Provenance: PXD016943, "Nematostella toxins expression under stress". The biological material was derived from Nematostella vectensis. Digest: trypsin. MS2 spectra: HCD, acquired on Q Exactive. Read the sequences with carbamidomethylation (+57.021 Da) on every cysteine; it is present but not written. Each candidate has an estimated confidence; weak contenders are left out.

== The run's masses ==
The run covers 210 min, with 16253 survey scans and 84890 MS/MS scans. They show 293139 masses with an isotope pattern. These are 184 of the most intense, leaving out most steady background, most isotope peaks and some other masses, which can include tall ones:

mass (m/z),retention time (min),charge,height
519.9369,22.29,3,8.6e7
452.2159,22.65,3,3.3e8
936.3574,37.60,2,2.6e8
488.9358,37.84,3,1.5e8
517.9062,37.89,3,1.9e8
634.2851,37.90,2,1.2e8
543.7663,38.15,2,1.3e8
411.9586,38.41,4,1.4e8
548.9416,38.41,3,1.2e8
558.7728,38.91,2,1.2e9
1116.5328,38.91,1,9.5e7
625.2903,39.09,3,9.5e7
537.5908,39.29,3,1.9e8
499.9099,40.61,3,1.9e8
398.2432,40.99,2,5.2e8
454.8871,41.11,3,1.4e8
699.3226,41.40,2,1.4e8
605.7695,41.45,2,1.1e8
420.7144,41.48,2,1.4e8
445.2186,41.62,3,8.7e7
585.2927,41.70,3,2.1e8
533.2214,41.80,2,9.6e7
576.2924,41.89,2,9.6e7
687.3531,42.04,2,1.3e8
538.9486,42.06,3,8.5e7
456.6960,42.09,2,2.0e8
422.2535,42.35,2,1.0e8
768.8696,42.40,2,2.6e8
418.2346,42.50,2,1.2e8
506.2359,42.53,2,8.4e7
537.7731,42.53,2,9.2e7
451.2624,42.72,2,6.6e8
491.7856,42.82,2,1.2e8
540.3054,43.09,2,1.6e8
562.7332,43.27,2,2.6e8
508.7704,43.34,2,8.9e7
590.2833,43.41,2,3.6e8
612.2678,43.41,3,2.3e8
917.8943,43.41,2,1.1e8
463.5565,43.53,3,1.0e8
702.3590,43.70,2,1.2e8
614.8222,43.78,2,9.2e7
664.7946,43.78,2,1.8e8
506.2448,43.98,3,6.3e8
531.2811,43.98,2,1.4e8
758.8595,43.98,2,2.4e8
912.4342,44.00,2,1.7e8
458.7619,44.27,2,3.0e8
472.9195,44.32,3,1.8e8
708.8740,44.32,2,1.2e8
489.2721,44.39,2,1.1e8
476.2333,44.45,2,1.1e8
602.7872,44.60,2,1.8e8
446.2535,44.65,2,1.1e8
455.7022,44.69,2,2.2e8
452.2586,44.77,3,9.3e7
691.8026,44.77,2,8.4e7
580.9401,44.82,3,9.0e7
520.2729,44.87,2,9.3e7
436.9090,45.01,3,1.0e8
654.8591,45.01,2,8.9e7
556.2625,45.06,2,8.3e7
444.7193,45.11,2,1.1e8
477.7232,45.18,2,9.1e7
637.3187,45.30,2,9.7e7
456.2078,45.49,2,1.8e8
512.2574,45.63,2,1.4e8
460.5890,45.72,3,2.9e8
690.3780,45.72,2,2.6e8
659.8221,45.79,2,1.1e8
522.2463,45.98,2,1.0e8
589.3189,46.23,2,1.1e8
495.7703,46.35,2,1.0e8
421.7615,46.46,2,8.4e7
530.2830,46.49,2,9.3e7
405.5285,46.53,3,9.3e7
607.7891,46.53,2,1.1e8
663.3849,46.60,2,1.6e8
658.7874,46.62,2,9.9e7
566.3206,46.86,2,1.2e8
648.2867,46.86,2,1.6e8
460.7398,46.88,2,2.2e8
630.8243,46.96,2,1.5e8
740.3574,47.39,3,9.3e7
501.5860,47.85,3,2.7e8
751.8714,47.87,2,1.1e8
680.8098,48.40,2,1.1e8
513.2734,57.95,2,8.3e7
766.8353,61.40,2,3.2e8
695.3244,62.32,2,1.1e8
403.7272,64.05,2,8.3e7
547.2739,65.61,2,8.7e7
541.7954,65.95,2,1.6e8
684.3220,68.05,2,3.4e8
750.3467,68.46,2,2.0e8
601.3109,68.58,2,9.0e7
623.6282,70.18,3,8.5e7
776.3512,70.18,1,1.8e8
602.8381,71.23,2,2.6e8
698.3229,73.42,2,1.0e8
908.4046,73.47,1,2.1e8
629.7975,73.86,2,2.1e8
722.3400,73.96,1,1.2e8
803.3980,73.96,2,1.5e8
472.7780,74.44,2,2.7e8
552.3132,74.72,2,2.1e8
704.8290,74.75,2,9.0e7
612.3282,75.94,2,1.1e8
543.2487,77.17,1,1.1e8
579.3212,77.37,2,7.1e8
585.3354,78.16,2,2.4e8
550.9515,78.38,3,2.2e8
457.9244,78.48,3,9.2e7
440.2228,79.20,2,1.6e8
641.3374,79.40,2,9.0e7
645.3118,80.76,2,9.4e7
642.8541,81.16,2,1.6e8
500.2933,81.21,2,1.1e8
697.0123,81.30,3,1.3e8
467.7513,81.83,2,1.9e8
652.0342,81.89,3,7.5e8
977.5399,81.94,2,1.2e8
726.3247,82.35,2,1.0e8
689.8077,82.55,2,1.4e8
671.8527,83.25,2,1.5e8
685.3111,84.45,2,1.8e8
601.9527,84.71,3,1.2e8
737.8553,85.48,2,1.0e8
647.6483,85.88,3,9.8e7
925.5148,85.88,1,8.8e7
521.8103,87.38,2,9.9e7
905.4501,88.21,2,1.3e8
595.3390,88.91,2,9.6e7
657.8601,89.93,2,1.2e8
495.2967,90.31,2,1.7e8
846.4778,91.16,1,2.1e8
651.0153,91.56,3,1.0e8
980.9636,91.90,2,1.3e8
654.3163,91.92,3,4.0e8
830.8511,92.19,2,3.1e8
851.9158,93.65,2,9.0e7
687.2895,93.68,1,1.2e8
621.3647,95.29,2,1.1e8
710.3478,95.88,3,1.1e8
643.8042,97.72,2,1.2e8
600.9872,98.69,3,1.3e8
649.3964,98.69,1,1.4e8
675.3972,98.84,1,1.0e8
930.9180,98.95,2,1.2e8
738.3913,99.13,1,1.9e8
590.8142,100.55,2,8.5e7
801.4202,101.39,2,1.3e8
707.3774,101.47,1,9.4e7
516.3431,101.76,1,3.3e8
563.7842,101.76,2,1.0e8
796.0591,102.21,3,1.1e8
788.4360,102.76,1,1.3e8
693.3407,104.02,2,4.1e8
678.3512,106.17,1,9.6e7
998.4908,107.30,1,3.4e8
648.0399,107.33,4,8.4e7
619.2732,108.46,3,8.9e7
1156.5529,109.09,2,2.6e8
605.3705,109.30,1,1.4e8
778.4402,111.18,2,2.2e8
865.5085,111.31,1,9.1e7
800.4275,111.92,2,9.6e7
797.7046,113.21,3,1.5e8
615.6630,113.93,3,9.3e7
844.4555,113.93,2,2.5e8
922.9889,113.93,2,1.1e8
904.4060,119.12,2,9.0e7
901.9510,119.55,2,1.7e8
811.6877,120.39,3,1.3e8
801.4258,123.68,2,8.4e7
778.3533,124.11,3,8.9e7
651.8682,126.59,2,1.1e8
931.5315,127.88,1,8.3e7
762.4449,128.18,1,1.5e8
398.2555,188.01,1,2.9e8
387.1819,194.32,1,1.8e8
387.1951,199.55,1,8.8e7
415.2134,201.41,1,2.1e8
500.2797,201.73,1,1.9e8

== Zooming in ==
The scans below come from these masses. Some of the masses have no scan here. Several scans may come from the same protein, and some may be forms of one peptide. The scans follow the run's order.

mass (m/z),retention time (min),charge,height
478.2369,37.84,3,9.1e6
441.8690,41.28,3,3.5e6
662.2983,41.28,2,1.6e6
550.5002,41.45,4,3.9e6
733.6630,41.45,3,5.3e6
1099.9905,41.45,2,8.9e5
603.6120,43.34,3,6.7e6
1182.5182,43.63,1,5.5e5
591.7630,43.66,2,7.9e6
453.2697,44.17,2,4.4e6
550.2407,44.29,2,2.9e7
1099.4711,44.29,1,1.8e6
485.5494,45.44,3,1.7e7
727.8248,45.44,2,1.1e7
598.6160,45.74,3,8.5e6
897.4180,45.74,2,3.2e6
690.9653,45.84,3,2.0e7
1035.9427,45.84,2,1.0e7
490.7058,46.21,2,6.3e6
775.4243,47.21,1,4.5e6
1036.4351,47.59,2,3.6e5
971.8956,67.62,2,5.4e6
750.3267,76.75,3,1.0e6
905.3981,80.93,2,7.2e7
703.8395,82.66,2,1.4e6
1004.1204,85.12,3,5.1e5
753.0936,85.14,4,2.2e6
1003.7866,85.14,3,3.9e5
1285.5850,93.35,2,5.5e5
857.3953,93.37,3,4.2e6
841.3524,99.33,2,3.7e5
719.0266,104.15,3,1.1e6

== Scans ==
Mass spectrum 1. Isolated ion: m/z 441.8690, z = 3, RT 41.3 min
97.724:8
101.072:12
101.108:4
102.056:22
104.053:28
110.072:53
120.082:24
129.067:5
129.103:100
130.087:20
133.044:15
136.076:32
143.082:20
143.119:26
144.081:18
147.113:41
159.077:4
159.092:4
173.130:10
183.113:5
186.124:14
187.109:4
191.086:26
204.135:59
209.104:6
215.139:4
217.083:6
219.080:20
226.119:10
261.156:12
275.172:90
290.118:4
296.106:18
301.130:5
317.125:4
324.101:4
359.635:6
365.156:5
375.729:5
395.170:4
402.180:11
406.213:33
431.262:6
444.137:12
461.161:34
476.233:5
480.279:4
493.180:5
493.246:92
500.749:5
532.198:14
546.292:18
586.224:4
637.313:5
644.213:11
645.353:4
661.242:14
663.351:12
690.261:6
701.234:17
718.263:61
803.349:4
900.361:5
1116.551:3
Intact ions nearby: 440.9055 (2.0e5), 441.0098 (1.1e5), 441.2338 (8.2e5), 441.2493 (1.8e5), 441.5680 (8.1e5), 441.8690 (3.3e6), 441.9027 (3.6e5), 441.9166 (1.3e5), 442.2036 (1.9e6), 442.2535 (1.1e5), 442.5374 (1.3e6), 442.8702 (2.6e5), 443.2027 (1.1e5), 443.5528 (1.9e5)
Matches:
1. CYHAEGISMAGK	99%
Protein: Cysteine and glycine-rich protein (muscle Lim 1.2, I2G9D7)
Annotation:
101.07: internal-AG-CO
101.11: immonium K
102.06: immonium E
104.05: immonium M
110.07: immonium H
129.07: internal-AG
129.10: y1-H2O
130.09: y1-NH3
133.04: a1
136.08: immonium Y
147.11: y1
186.12: y2-H2O
187.11: y2-NH3
191.09: internal-SM-CO
204.14: y2
209.10: internal-HA
219.08: internal-SM
275.17: y3
290.12: internal-SMA
296.11: a2
301.13: internal-YH
324.10: b2
359.64: b6++
395.17: internal-HAEG
406.21: y4
461.16: b3
493.25: y5
500.75: y10++
532.20: b4
661.24: b5
663.35: y7
718.26: b6
900.36: b8-H2O

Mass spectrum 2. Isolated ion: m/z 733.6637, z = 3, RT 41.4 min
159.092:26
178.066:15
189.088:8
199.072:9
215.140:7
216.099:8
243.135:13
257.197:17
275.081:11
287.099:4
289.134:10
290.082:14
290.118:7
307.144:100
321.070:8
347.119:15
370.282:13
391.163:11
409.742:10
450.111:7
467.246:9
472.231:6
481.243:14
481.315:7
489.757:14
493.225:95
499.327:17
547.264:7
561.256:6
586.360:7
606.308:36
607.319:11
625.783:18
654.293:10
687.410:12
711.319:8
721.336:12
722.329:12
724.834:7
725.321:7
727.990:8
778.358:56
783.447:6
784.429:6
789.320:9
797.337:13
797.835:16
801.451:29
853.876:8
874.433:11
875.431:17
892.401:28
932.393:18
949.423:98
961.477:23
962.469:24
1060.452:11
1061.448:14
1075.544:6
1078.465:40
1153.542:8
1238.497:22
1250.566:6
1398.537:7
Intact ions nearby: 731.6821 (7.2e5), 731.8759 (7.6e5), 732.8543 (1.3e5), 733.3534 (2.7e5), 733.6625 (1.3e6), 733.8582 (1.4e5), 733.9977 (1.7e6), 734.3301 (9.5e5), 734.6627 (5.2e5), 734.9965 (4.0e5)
Matches:
1. KKLESTNCCEGNGDIWCK	99%
Protein: Cysteine and glycine-rich protein (muscle Lim 1.2, I2G9D7)
Annotation:
159.09: immonium W
189.09: internal-ST
215.14: internal-LE-CO
216.10: internal-TN
243.14: internal-LE
257.20: b2
275.08: internal-NC
287.10: internal-NGD
289.13: y2-H2O
290.08: internal-CE
290.12: y2-NH3
307.14: y2
321.07: internal-CC
347.12: internal-WC
370.28: b3
450.11: internal-CCE
481.24: b8++
481.32: b4-H2O
493.23: y3
499.33: b4
561.26: b9++
586.36: b5
606.31: y4
625.78: b10++
654.29: b11++
687.41: b6
711.32: b12++
721.34: y5
727.99: prec-NH3+++
778.36: y6
783.45: b7-H2O
784.43: b7-NH3
797.34: b14++
797.84: b14++ isotope
801.45: b7
853.88: b15++
892.40: y7
932.39: y8-NH3
949.42: y8
961.48: b8
1060.45: y9-H2O
1061.45: y9-NH3
1078.47: y9
1238.50: y10
1250.57: b10
1398.54: y11

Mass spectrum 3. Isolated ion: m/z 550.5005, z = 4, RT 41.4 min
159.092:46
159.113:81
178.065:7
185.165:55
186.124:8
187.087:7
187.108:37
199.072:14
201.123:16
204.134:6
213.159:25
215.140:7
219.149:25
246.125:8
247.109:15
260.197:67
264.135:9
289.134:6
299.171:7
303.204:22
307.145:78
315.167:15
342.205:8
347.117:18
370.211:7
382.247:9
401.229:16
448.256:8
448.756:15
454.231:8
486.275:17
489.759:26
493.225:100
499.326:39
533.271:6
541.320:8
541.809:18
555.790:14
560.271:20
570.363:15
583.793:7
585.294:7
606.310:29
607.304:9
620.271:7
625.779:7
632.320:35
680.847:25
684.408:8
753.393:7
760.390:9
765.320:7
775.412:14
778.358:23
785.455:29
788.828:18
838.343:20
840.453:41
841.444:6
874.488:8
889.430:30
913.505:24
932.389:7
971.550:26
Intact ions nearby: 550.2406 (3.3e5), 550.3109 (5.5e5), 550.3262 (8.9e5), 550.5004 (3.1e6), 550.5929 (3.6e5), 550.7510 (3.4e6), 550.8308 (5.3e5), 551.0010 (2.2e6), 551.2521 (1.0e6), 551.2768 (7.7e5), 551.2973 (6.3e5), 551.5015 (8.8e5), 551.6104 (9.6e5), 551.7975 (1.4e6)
Same neutral mass as scan 2, in a different charge state and at about the same time. Shared peaks include that scan's b4, b10++, y2, y3, y4 and y6.
Matches:
1. KKLESTNCCEGNGDIWCK	90%
Protein: Cysteine and glycine-rich protein (muscle Lim 1.2, I2G9D7)
Annotation:
159.09: immonium W
289.13: y2-H2O
307.15: y2
401.23: b7++
493.23: y3
499.33: b4
606.31: y4
625.78: b10++
778.36: y6
788.83: b14-NH3++
932.39: y8-NH3
Likely co-fragmented peptide: IVEVTPSGDGK, charge 2, m/z 551.30; its peaks: y2 204.13, b2 213.16, b3 342.21, y6 560.27, y8 760.39, y9 889.43

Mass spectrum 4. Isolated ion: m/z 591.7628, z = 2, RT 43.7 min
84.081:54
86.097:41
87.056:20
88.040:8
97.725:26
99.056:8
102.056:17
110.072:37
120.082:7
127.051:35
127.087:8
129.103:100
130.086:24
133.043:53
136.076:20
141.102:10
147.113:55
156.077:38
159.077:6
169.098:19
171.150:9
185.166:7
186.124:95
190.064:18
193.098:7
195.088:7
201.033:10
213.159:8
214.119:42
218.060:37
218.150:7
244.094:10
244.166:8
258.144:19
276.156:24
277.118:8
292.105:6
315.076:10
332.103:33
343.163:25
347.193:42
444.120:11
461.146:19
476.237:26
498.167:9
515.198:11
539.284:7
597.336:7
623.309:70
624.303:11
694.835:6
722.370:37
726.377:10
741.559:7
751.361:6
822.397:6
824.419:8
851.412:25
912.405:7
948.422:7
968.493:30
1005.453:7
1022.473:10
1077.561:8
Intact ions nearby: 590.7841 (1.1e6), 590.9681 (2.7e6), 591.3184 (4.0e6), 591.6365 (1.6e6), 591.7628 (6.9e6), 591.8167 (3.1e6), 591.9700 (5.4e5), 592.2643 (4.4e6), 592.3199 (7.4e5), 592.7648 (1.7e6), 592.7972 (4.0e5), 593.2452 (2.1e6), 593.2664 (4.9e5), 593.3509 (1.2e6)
Matches:
1. CGNEVFEAEK	99%
Protein: Cysteine and glycine-rich protein (muscle Lim 1.2, I2G9D7)
Annotation:
84.08: immonium K-NH3
87.06: immonium N
102.06: immonium E
120.08: immonium F
129.10: y1-H2O
130.09: y1-NH3
133.04: a1
147.11: y1
190.06: a2
218.06: b2
258.14: y2-H2O
276.16: y2
315.08: b3-NH3
332.10: b3
343.16: internal-NEV
347.19: y3
444.12: b4-NH3
461.15: b4
476.24: y4
623.31: y5
722.37: y6
851.41: y7
1005.45: y9-NH3
1022.47: y9

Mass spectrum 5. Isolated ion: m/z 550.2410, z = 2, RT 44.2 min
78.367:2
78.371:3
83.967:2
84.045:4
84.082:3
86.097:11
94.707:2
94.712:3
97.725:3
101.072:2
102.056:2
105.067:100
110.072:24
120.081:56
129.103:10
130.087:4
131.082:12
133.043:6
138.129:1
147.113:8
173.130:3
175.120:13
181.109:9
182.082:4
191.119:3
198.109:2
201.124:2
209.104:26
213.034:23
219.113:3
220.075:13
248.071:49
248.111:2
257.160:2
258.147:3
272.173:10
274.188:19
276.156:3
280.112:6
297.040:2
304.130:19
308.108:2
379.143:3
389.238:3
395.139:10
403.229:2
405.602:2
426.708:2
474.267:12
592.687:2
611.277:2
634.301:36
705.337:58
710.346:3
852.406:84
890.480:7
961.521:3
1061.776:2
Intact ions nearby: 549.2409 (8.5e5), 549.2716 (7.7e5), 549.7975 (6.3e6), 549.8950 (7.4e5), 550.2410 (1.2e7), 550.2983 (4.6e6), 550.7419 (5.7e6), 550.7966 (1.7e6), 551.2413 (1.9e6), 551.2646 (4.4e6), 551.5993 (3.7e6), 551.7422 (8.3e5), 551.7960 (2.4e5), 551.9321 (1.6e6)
Matches:
1. SCFACAEVR	99%
Protein: Cysteine and glycine-rich protein (muscle Lim 1.2, I2G9D7)
Annotation:
84.05: immonium E-H2O
102.06: immonium E
120.08: immonium F
133.04: immonium C(cam)
175.12: y1
191.12: internal-FA-CO
219.11: internal-FA
220.08: a2
248.07: b2
257.16: y2-NH3
274.19: y2
280.11: internal-CF-CO
308.11: internal-CF
379.14: internal-CFA
395.14: b3
403.23: y3
426.71: y7++
474.27: y4
634.30: y5
705.34: y6
852.41: y7

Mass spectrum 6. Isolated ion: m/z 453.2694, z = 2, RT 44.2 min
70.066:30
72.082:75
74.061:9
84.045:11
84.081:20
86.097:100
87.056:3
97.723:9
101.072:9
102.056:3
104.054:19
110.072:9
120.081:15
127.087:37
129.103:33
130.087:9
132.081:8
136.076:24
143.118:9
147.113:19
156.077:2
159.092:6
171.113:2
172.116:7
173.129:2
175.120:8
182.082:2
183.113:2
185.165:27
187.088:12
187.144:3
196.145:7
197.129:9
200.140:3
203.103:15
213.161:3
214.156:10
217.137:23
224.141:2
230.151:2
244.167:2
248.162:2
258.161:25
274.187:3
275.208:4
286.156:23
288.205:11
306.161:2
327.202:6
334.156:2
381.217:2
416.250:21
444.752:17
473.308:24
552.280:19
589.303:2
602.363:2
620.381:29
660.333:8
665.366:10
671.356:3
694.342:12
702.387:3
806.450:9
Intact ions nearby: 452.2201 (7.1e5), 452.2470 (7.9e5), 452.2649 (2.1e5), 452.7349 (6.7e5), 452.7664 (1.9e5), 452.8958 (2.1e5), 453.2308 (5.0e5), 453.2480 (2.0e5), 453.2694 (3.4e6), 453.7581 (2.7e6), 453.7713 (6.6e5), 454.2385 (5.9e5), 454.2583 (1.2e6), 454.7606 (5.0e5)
Matches:
1. VWFPTKK	95%
Protein: Cysteine and glycine-rich protein (muscle Lim 1.2, I2G9D7)
Annotation:
70.07: immonium P
72.08: immonium V
74.06: immonium T
84.08: immonium K-NH3
120.08: immonium F
129.10: y1-H2O
130.09: y1-NH3
147.11: y1
159.09: immonium W
258.16: a2
275.21: y2
286.16: b2
327.20: internal-PTK
444.75: prec-NH3++
473.31: y4
602.36: y5-H2O
620.38: y5
806.45: y6

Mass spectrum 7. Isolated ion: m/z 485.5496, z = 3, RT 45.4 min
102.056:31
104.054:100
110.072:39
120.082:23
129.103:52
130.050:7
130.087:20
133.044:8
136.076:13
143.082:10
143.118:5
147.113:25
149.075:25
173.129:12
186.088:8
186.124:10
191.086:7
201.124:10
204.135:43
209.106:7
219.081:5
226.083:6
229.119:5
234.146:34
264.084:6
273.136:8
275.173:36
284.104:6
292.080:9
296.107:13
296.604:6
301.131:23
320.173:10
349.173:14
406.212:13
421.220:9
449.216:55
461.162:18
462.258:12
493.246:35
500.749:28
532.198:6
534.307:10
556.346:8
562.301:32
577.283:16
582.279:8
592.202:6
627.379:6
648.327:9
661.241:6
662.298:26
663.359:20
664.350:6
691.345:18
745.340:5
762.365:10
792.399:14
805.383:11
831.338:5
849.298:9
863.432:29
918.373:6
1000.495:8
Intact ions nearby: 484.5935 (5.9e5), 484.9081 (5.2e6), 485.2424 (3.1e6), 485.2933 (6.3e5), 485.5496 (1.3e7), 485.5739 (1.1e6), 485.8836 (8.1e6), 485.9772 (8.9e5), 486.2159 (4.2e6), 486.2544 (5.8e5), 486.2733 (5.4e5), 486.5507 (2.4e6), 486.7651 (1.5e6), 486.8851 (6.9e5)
Relative to scan 1, the neutral mass is about 131.04 Da heavier. The peaks in common include that scan's y1, y2, y3, y4, y5, y7 and y10++. Moved by the same mass: scan 1's b3 to 592.20 (b4 here), b6 to 849.30 (b7 here).
Matches:
1. MCYHAEGISMAGK	99%
Protein: Cysteine and glycine-rich protein (muscle Lim 1.2, I2G9D7)
Annotation:
102.06: immonium E
104.05: immonium M
110.07: immonium H
129.10: y1-H2O
130.09: y1-NH3
133.04: immonium C(cam)
136.08: immonium Y
147.11: y1
173.13: internal-IS-CO
186.12: y2-H2O
191.09: internal-SM-CO
201.12: internal-IS
204.14: y2
209.11: internal-HA
219.08: internal-SM
264.08: a2
273.14: internal-YH-CO
275.17: y3
292.08: b2
296.60: b4++
301.13: internal-YH
406.21: y4
461.16: internal-CYH
493.25: y5
500.75: y10++
532.20: internal-CYHA
582.28: y11++
592.20: b4
662.30: y12++
663.36: y7
792.40: y8
849.30: b7
863.43: y9
1000.50: y10

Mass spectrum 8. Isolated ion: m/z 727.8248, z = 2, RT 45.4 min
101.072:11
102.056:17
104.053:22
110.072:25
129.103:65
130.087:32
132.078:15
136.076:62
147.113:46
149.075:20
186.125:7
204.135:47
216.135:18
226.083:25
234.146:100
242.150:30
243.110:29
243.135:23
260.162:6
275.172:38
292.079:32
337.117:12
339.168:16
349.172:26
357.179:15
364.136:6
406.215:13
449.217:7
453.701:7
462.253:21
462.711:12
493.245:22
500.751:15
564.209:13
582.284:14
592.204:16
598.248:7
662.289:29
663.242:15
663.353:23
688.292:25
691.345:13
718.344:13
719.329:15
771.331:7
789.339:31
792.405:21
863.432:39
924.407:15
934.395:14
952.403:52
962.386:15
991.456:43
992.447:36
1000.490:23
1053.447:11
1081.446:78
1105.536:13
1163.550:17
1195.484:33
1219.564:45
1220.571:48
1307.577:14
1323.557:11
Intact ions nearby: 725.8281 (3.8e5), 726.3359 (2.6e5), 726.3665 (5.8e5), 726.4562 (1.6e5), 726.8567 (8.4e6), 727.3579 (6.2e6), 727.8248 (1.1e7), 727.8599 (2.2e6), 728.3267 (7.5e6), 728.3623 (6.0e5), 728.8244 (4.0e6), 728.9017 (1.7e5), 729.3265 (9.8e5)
Same neutral mass as scan 7, in a different charge state and at about the same time. Shared peaks include scan 7's y5, y7, y8, y9, y10, y10++, y11++ and y12++.
Matches:
1. MCYHAEGISMAGK	90%
Protein: Cysteine and glycine-rich protein (muscle Lim 1.2, I2G9D7)
Annotation:
102.06: immonium E
104.05: immonium M
110.07: immonium H
129.10: y1-H2O
130.09: y1-NH3
136.08: immonium Y
147.11: y1
186.13: y2-H2O
204.14: y2
275.17: y3
292.08: b2
406.22: y4
493.25: y5
500.75: y10++
564.21: a4
582.28: y11++
592.20: b4
662.29: y12++
663.24: b5
663.35: y7
792.41: y8
863.43: y9
934.40: a8
962.39: b8
1000.49: y10
1163.55: y11

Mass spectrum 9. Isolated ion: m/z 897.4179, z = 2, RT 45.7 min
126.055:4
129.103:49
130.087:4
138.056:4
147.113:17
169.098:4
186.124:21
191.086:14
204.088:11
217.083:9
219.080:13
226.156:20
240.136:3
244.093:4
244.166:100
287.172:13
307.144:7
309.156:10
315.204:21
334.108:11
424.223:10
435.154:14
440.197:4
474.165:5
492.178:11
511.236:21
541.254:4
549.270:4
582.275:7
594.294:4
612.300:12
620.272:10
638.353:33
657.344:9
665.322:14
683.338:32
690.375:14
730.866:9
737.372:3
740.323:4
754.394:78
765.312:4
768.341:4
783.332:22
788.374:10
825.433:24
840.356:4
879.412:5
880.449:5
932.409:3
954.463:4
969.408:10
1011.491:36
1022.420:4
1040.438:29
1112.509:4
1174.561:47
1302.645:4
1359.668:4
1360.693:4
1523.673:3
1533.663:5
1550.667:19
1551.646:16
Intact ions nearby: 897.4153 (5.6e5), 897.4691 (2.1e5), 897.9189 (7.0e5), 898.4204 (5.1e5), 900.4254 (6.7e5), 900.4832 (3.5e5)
Matches:
1. SMDTGKYGEAPPNMAPK	99%
Protein: Cysteine and glycine-rich protein (muscle Lim 1.2, I2G9D7)
Annotation:
129.10: y1-H2O
130.09: y1-NH3
147.11: y1
169.10: internal-AP
186.12: internal-GK
191.09: a2
217.08: internal-DT
219.08: b2
226.16: y2-H2O
244.17: y2
287.17: internal-TGK
309.16: internal-PPN
315.20: y3
334.11: b3
435.15: b4
440.20: internal-PPNM
474.17: b5-H2O
492.18: b5
511.24: internal-PPNMA
620.27: b6
657.34: y6
730.87: y14++
737.37: y7-NH3
740.32: b14++
754.39: y7
783.33: b7
788.37: y15++
825.43: y8
840.36: b8
954.46: y9
969.41: b9
1011.49: y10
1022.42: b10-H2O
1040.44: b10
1174.56: y11
1302.65: y12
1359.67: y13
1550.67: b15

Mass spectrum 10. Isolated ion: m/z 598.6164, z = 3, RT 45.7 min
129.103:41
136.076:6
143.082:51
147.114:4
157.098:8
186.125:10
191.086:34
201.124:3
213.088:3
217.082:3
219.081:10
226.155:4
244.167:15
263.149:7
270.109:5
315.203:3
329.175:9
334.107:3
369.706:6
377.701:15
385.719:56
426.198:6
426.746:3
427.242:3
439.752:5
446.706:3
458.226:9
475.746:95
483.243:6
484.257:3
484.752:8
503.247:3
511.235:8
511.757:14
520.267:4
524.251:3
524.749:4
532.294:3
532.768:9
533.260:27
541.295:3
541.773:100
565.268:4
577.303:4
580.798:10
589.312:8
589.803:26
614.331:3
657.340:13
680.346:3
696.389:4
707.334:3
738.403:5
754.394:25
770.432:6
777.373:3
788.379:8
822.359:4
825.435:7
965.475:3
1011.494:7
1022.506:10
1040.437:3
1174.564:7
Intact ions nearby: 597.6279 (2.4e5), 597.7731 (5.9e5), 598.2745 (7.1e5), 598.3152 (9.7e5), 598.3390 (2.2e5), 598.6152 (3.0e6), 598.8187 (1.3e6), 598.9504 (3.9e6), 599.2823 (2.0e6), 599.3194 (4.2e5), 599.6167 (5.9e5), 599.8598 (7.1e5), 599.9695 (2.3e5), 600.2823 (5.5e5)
Same neutral mass as scan 9, at another charge and at about the same time. The peaks in common include scan 9's y2, y3, y6, y7, y8, y10, y11 and y15++.
Matches:
1. SMDTGKYGEAPPNMAPK	99%
Protein: Cysteine and glycine-rich protein (muscle Lim 1.2, I2G9D7)
Annotation:
129.10: y1-H2O
136.08: immonium Y
147.11: y1
191.09: a2
219.08: b2
226.16: y2-H2O
244.17: y2
315.20: y3
329.18: y6++
334.11: b3
377.70: y7++
511.24: internal-PPNMA
657.34: y6
680.35: y13++
754.39: y7
788.38: y15++
822.36: b8-H2O
825.44: y8
1011.49: y10
1040.44: b10
1174.56: y11

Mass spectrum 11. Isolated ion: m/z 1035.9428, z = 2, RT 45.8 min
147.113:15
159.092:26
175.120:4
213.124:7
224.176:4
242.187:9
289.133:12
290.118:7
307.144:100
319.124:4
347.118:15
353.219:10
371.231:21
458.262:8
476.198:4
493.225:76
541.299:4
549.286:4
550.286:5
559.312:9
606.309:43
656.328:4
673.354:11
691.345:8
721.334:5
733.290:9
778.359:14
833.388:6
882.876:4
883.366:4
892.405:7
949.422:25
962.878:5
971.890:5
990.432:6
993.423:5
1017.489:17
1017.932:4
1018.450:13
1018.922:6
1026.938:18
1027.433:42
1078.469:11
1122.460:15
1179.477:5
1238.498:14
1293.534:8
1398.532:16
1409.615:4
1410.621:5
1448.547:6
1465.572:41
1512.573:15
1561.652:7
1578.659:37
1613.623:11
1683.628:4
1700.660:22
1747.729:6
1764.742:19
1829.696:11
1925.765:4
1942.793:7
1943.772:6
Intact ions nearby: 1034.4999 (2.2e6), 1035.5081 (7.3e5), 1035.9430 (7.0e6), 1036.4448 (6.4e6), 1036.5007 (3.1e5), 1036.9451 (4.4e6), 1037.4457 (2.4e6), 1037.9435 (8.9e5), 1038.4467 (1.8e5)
Against scan 2, this peptide measures about 128.10 Da lighter. Recurring here: that scan's y4, y5, y6, y7, y8, y9, y10 and y11. Shifted by that mass: that scan's b3 to 242.19 (b2 here), b4 to 371.23 (b3 here), b5 to 458.26 (b4 here), b6 to 559.31 (b5 here), b7 to 673.35 (b6 here).
Matches:
1. KLESTNCCEGNGDIWCK	99%
Protein: Cysteine and glycine-rich protein (muscle Lim 1.2, I2G9D7)
Annotation:
147.11: y1
159.09: immonium W
224.18: b2-H2O
242.19: b2
289.13: y2-H2O
290.12: y2-NH3
307.14: y2
319.12: internal-WC-CO
347.12: internal-WC
353.22: b3-H2O
371.23: b3
458.26: b4
476.20: y3-NH3
493.23: y3
541.30: b5-H2O
559.31: b5
606.31: y4
656.33: b6-NH3
673.35: b6
721.33: y5
733.29: b13++
778.36: y6
833.39: b7
882.88: b15++
892.41: y7
949.42: y8
962.88: b16++
971.89: y16++
993.42: b8
1026.94: prec-H2O++
1027.43: prec-NH3++
1078.47: y9
1122.46: b9
1179.48: b10
1238.50: y10
1293.53: b11
1398.53: y11
1448.55: b13-NH3
1465.57: b13
1512.57: y12
1578.66: b14
1613.62: y13
1683.63: y14-NH3
1700.66: y14
1747.73: b15-NH3
1764.74: b15
1829.70: y15
1925.77: y16-NH3
1942.79: y16

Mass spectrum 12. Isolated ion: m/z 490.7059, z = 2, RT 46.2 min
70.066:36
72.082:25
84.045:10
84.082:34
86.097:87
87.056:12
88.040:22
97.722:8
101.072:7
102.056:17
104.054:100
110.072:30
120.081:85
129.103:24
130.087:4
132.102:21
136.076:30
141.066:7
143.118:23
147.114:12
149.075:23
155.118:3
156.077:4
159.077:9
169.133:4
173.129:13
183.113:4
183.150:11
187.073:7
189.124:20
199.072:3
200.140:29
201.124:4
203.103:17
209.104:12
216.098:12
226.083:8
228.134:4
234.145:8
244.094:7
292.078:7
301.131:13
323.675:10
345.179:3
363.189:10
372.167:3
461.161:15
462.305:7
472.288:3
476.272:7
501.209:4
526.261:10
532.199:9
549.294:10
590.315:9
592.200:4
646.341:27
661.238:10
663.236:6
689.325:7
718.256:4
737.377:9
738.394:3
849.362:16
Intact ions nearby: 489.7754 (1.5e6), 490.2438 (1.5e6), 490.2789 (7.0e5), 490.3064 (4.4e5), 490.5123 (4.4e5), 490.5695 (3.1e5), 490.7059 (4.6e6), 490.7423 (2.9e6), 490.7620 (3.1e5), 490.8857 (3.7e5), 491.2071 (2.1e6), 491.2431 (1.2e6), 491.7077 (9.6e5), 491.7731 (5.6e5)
Compared with scan 7, the neutral mass is about 474.23 Da lighter. Shared peaks include that scan's b2 and b4. Moved by the same mass: scan 7's y7 to 189.12 (y2 here), y10 to 526.26 (y5 here).
Matches:
1. MCYHAEGI	95%
Protein: Cysteine and glycine-rich protein (muscle Lim 1.2, I2G9D7)
Annotation:
84.05: immonium E-H2O
86.10: immonium L/I
102.06: immonium E
104.05: immonium M
110.07: immonium H
132.10: y1
136.08: immonium Y
189.12: y2
292.08: b2
372.17: internal-YHA
461.16: internal-CYH
501.21: internal-YHAE
526.26: y5
532.20: internal-CYHA
592.20: b4
663.24: b5
689.33: y6
849.36: y7

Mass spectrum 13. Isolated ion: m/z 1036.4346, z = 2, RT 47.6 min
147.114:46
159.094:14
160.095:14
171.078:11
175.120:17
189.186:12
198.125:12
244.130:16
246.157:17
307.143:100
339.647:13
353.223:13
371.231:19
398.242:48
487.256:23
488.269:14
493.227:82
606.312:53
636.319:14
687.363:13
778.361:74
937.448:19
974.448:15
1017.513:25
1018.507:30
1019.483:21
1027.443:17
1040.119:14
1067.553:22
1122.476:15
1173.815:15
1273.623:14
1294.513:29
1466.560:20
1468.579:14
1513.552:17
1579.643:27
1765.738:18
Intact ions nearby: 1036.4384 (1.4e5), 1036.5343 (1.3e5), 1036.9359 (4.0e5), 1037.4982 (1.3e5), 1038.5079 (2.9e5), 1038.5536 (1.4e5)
Against scan 11, the neutral mass is about 0.98 Da heavier. The peaks in common include that scan's b3, b9, y1, y2, y3, y4 and y6. Shifted by that mass: scan 11's b11 to 1294.51, b13 to 1466.56, b14 to 1579.64, b15 to 1765.74, y12 to 1513.55.
Matches:
1. KLESTNCCEGN[+0.9840]GDIWCK	98%
Protein: Cysteine and glycine-rich protein (muscle Lim 1.2, I2G9D7)
Annotation:
147.11: y1
159.09: immonium W
307.14: y2
353.22: b3-H2O
371.23: b3
493.23: y3
606.31: y4
778.36: y6
1027.44: prec-H2O++
1122.48: b9
1294.51: b11
1466.56: b13
1513.55: y12
1579.64: b14
1765.74: b15

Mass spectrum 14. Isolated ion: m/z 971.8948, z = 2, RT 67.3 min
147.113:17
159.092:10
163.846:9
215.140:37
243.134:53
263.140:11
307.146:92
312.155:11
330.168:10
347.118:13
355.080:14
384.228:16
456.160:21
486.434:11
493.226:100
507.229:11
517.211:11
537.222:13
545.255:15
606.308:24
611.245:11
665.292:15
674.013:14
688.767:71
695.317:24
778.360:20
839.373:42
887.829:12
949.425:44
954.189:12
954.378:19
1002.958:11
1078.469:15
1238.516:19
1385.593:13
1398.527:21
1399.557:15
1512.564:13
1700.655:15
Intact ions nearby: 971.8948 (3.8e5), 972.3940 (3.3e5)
Compared with scan 11, the neutral mass is about 128.10 Da lighter. Recurring here: that scan's y3, y4, y6, y8, y9, y11, y12 and y14. Moved by the same mass: that scan's b3 to 243.13 (b2 here), b4 to 330.17 (b3 here), b6 to 545.26 (b5 here).
Matches:
1. LESTNCCEGNGDIWCK	99%
Protein: Cysteine and glycine-rich protein (muscle Lim 1.2, I2G9D7)
Annotation:
147.11: y1
159.09: immonium W
215.14: a2
243.13: b2
307.15: y2
312.16: b3-H2O
330.17: b3
347.12: internal-WC
493.23: y3
545.26: b5
606.31: y4
611.25: y10-NH3++
778.36: y6
949.43: y8
1078.47: y9
1398.53: y11
1512.56: y12
1700.66: y14

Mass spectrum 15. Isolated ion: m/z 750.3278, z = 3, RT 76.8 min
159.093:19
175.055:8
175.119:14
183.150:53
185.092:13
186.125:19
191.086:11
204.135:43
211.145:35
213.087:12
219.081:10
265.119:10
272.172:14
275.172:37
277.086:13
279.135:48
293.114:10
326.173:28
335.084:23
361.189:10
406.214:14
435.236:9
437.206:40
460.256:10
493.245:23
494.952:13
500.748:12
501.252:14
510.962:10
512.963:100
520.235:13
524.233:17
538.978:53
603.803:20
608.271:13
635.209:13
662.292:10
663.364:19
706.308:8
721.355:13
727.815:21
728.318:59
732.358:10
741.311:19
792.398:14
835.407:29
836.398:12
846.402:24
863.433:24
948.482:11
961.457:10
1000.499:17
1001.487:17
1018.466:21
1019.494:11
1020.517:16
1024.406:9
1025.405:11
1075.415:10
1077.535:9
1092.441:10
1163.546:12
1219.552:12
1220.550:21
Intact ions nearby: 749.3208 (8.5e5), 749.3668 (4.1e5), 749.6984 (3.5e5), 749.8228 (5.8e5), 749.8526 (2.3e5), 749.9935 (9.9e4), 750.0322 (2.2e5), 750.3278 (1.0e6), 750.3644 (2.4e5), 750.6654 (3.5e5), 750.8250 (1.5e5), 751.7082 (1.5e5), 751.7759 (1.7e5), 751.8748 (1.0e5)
Matches:
1. CGRCDKM[+15.9949]CYHAEGISMAGK via the M+2 peak	90%
Protein: Cysteine and glycine-rich protein (muscle Lim 1.2, I2G9D7)
Annotation:
186.13: y2-H2O
204.14: y2
275.17: y3
406.21: y4
493.25: y5
500.75: y10++
501.25: y10++ isotope
662.29: y12++
728.32: prec-CH4SO+++
792.40: y8
846.40: y9-NH3
863.43: y9
1000.50: y10
1163.55: y11

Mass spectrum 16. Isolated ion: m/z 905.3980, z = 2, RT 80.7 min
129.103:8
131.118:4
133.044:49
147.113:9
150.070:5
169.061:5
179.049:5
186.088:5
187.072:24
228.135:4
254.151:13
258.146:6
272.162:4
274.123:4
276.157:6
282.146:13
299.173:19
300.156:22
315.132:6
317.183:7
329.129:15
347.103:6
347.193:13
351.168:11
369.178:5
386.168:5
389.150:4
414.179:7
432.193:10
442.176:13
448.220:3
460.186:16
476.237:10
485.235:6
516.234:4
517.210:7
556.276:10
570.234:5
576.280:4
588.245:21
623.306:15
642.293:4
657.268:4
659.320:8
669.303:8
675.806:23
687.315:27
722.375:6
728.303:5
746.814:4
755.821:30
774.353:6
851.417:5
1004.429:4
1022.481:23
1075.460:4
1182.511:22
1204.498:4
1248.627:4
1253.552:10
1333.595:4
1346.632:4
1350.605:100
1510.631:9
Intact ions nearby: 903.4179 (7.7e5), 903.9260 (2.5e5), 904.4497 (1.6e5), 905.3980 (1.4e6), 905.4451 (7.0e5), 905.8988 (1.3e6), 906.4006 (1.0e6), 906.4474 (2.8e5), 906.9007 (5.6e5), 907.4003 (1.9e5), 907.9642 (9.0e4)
Compared with scan 4, this peptide measures about 627.27 Da heavier. The peaks in common include that scan's y1, y2, y3, y4, y5, y6, y7 and y9.
Matches:
1. EGICPACGNEVFEAEK	99%
Protein: Cysteine and glycine-rich protein (muscle Lim 1.2, I2G9D7)
Annotation:
129.10: y1-H2O
133.04: immonium C(cam)
147.11: y1
169.06: b2-H2O
187.07: b2
258.15: y2-H2O
272.16: a3
274.12: internal-IC
276.16: y2
282.15: b3-H2O
300.16: b3
329.13: internal-CPA
347.19: y3
432.19: a4
442.18: b4-H2O
460.19: b4
476.24: y4
623.31: y5
675.81: y12++
722.38: y6
746.81: y13-H2O++
755.82: y13++
851.42: y7
1022.48: y9
1182.51: y10
1253.55: y11
1350.61: y12
1510.63: y13

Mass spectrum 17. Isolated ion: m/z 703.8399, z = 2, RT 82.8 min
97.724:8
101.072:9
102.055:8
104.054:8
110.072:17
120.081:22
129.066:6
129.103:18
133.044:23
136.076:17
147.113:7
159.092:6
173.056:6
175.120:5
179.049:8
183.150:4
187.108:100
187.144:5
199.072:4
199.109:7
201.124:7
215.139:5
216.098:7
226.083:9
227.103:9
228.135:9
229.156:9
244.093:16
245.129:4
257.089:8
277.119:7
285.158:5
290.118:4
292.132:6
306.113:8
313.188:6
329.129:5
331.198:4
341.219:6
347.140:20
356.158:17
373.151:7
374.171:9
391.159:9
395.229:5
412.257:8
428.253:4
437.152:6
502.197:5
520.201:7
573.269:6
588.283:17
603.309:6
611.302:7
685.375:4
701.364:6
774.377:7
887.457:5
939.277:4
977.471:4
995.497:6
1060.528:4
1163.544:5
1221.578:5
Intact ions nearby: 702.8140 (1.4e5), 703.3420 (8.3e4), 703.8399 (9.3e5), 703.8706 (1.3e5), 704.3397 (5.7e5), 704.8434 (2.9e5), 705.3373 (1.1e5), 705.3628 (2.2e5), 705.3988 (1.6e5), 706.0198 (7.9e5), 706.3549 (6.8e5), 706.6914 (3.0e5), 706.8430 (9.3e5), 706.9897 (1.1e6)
Matches:
1. ENFELKEGICPA	99%
Protein: Cysteine and glycine-rich protein (muscle Lim 1.2, I2G9D7)
Annotation:
102.06: a1
120.08: immonium F
133.04: immonium C(cam)
187.11: y2
216.10: a2
226.08: b2-H2O
244.09: b2
329.13: y3-H2O
347.14: y3
373.15: b3-H2O
391.16: b3
502.20: b4-H2O
520.20: b4
774.38: y7
887.46: y8
1060.53: b9

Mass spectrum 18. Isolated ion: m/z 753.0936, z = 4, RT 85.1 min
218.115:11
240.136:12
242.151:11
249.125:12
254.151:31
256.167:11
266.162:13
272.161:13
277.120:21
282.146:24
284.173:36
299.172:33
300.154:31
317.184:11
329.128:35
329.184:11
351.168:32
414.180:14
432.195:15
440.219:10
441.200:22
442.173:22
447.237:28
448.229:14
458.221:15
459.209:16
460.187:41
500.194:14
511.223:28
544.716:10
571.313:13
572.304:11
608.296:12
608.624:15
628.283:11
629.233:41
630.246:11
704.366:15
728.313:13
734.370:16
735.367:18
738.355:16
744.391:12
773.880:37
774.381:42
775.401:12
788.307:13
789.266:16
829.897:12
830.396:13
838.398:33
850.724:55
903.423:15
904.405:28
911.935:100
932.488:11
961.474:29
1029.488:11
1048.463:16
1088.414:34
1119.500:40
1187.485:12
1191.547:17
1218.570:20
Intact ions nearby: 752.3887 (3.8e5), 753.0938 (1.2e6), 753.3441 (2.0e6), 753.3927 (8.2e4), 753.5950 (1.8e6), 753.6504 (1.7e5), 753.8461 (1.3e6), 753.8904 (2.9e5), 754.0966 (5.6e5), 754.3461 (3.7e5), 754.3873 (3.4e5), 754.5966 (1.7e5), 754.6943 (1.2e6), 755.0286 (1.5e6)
Matches:
1. EGICPACGNEVFEAEKVACNNNVYHK	99%
Protein: Cysteine and glycine-rich protein (muscle Lim 1.2, I2G9D7)
Annotation:
249.13: internal-FE-CO
266.16: y2-H2O
272.16: a3
277.12: internal-FE
282.15: b3-H2O
284.17: y2
300.15: b3
329.13: internal-CPA
329.18: internal-AEK
432.20: a4
442.17: b4-H2O
447.24: y3
460.19: b4
500.19: internal-PACGN
608.30: y15+++
628.28: b6
629.23: internal-PACGNE
738.36: y12++
773.88: y13++
774.38: y6
788.31: b7
838.40: y14++
850.72: y22+++
903.42: y15-NH3++
911.94: y15++
961.47: y16++
1048.46: y8
1088.41: b10
1119.50: y9
1187.49: b11
1191.55: y20++
1218.57: y10

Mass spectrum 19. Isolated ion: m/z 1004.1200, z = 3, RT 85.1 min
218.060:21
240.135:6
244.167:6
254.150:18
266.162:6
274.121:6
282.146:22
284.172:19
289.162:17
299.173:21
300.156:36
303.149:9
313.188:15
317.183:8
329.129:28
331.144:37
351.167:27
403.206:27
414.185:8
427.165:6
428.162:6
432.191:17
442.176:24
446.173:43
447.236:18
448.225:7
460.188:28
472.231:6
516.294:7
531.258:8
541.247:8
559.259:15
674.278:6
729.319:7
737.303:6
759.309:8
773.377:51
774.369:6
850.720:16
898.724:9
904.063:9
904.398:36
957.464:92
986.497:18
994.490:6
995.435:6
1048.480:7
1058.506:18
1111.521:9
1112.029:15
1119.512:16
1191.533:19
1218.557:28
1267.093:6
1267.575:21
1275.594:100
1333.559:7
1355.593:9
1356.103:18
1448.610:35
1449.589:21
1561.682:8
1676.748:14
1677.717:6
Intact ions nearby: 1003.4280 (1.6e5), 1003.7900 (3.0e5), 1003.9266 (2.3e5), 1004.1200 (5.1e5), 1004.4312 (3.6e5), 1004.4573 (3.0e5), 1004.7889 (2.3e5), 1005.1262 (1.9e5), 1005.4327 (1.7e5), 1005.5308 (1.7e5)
Matches:
1. EGICPACGNEVFEAEKVACNNNVYHK via the M+1 peak	90%
Protein: Cysteine and glycine-rich protein (muscle Lim 1.2, I2G9D7)
Annotation:
266.16: y2-H2O
282.15: b3-H2O
284.17: y2
300.16: b3
329.13: internal-CPA
331.14: internal-GIC
432.19: a4
442.18: b4-H2O
447.24: y3
460.19: b4
904.06: y23+++
904.40: y23+++ isotope
1048.48: y8
1111.52: y19++
1112.03: y19++ isotope
1119.51: y9
1191.53: y20++
1218.56: y10
1275.59: y22++
1355.59: y23++
1356.10: y23++ isotope

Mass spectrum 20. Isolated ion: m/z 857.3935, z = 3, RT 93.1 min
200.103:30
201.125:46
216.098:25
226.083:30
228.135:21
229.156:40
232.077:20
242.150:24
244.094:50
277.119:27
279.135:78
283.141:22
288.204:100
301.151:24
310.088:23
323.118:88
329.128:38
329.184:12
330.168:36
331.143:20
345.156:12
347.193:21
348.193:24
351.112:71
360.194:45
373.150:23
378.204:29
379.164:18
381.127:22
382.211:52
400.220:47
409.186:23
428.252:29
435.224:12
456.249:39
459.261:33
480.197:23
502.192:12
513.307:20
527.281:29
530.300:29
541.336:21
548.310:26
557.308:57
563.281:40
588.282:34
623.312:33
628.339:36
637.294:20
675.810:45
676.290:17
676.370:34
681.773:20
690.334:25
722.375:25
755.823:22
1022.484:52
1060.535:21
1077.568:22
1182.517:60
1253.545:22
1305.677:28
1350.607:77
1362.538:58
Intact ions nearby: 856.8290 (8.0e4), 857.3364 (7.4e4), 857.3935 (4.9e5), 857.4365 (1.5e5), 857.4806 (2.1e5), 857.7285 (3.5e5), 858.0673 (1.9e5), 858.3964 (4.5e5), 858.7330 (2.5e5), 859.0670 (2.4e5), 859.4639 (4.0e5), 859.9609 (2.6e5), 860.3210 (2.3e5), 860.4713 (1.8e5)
Against scan 16, this peptide measures about 760.38 Da heavier. Shared peaks include that scan's y5, y6, y9, y10, y11, y12, y12++ and y13++. Moved by the same mass: scan 16's b3 to 1060.54 (b9 here).
Matches:
1. ENFELKEGICPACGNEVFEAEK	90%
Protein: Cysteine and glycine-rich protein (muscle Lim 1.2, I2G9D7)
Annotation:
216.10: a2
226.08: b2-H2O
244.09: b2
329.13: internal-CPA
329.18: y3-H2O
330.17: y3-NH3
331.14: internal-GIC
347.19: y3
373.15: b3-H2O
428.25: internal-LKEG
502.19: b4-H2O
623.31: y5
675.81: y12++
722.38: y6
755.82: y13++
1022.48: y9
1060.54: b9
1182.52: y10
1253.55: y11
1350.61: y12

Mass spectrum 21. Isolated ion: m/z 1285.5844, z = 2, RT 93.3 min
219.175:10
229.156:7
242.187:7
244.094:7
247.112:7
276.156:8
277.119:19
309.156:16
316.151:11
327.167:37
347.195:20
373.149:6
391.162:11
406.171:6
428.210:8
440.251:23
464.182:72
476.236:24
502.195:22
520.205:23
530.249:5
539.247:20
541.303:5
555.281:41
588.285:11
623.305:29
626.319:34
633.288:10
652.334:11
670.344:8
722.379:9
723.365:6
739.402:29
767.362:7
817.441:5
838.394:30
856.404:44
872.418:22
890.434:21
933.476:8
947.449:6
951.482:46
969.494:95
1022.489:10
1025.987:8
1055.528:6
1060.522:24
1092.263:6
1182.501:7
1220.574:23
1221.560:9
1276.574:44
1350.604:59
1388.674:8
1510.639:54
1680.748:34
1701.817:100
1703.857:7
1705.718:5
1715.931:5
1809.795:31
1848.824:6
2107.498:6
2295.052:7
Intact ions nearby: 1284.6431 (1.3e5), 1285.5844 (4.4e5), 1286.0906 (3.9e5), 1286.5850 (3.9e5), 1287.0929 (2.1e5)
Same neutral mass as scan 20, at another charge and at about the same time. Recurring here: scan 20's b2, b9, y3, y5, y6, y9, y10 and y12.
Matches:
1. ENFELKEGICPACGNEVFEAEK	99%
Protein: Cysteine and glycine-rich protein (muscle Lim 1.2, I2G9D7)
Annotation:
242.19: internal-LK
244.09: b2
276.16: y2
277.12: internal-FE
347.20: y3
373.15: b3-H2O
391.16: b3
476.24: y4
502.20: b4-H2O
520.21: b4
623.31: y5
633.29: b5
722.38: y6
872.42: b7-H2O
890.43: b7
947.45: b8
1022.49: y9
1025.99: y18++
1060.52: b9
1182.50: y10
1220.57: b10
1276.57: prec-H2O++
1350.60: y12
1388.67: b12
1510.64: y13
1680.75: y15
1809.80: y16
1848.82: b16
2295.05: b20

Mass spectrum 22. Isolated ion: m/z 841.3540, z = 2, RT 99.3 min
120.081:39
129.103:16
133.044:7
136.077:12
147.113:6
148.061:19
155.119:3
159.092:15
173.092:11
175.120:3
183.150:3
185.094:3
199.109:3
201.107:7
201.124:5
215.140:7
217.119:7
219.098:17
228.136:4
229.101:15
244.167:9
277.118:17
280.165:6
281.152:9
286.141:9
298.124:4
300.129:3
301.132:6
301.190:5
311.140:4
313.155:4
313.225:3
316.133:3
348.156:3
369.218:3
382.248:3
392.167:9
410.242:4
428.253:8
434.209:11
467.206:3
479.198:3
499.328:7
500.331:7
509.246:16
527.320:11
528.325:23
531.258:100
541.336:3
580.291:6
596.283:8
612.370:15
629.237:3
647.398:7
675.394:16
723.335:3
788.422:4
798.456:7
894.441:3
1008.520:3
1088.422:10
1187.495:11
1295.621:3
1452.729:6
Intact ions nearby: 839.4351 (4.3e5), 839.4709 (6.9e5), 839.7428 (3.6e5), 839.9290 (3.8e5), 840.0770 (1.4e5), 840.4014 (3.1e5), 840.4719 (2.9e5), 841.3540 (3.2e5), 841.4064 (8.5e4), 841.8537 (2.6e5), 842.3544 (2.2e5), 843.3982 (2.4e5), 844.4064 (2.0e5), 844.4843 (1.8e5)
Matches:
1. EGICPACGNEVFEAE	50%
Protein: Cysteine and glycine-rich protein (muscle Lim 1.2, I2G9D7), if the peptide is right
Annotation:
120.08: immonium F
133.04: immonium C(cam)
148.06: y1
219.10: y2
1088.42: b10
1187.50: b11

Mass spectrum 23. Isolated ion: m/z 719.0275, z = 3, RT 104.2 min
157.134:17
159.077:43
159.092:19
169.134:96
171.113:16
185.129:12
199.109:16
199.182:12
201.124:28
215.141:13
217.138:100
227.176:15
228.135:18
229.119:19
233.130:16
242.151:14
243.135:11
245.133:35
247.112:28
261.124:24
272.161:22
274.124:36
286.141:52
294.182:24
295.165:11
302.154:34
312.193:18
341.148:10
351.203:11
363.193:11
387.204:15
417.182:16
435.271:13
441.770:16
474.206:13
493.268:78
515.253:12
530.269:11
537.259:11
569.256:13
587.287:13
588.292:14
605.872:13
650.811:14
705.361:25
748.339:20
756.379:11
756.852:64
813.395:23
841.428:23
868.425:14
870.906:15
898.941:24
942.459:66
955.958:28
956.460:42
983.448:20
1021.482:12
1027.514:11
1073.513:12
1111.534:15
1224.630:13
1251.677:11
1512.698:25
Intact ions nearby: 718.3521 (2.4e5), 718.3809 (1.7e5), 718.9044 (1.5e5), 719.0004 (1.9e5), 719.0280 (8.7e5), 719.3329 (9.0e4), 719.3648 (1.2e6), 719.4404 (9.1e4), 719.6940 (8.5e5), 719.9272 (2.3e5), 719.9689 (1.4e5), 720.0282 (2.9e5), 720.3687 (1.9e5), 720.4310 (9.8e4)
Matches:
1. TGLSDGLDTALKDYPEQGFK	99%
Protein: Tetraspanin (NEMVEDRAFT_v1g248242, A7SZN5)
Annotation:
159.08: b2
272.16: b3
286.14: internal-DGL
294.18: y2
351.20: y3
705.36: y6
756.38: y13++
841.43: y15++
868.43: y7
898.94: y16++
942.46: y17++
983.45: y8
1027.51: y19++
1111.53: y9
1224.63: y10

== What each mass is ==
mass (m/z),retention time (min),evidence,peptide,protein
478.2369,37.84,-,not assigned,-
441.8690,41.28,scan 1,CYHAEGISMAGK,muscle Lim 1.2
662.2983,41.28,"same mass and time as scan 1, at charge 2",CYHAEGISMAGK,muscle Lim 1.2
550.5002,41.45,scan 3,KKLESTNCCEGNGDIWCK,muscle Lim 1.2
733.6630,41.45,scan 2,KKLESTNCCEGNGDIWCK,muscle Lim 1.2
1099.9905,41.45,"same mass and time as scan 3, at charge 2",KKLESTNCCEGNGDIWCK,muscle Lim 1.2
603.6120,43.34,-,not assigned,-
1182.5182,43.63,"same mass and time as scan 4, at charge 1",CGNEVFEAEK,muscle Lim 1.2
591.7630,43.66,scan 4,CGNEVFEAEK,muscle Lim 1.2
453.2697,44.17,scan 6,VWFPTKK,muscle Lim 1.2
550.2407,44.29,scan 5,SCFACAEVR,muscle Lim 1.2
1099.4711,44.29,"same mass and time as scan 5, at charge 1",SCFACAEVR,muscle Lim 1.2
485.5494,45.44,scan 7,MCYHAEGISMAGK,muscle Lim 1.2
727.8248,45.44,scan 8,MCYHAEGISMAGK,muscle Lim 1.2
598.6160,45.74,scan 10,SMDTGKYGEAPPNMAPK,muscle Lim 1.2
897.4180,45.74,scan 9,SMDTGKYGEAPPNMAPK,muscle Lim 1.2
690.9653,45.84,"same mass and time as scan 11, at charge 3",KLESTNCCEGNGDIWCK,muscle Lim 1.2
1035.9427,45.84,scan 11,KLESTNCCEGNGDIWCK,muscle Lim 1.2
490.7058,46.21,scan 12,MCYHAEGI,muscle Lim 1.2
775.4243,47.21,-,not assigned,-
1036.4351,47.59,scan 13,KLESTNCCEGN[+0.9840]GDIWCK,muscle Lim 1.2
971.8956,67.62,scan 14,LESTNCCEGNGDIWCK,muscle Lim 1.2
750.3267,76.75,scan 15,CGRCDKM[+15.9949]CYHAEGISMAGK via the M+2 peak,muscle Lim 1.2
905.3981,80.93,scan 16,EGICPACGNEVFEAEK,muscle Lim 1.2
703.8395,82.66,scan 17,ENFELKEGICPA,muscle Lim 1.2
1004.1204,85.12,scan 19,EGICPACGNEVFEAEKVACNNNVYHK via the M+1 peak,muscle Lim 1.2
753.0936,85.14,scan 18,EGICPACGNEVFEAEKVACNNNVYHK,muscle Lim 1.2
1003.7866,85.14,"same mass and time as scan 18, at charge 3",EGICPACGNEVFEAEKVACNNNVYHK,muscle Lim 1.2
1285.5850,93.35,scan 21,ENFELKEGICPACGNEVFEAEK,muscle Lim 1.2
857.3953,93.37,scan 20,ENFELKEGICPACGNEVFEAEK,muscle Lim 1.2
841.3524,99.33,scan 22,EGICPACGNEVFEAE (uncertain),"muscle Lim 1.2, if the peptide is right"
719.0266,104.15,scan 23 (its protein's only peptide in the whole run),TGLSDGLDTALKDYPEQGFK,Tetraspanin (A7SZN5) (rests on one peptide)

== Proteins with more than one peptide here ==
- Scans 1, 2, 3, 4, 5, 6, 7, 8, 9, 10, 11, 12, 13, 14, 15, 16, 17, 18, 19, 20 and 21: 15 peptides of Cysteine and glycine-rich protein (muscle Lim 1.2, I2G9D7). These scans cover residues 9-27, 32-40, 43-60 and 82-137 of its 190 residues. Scan 22 may belong here too.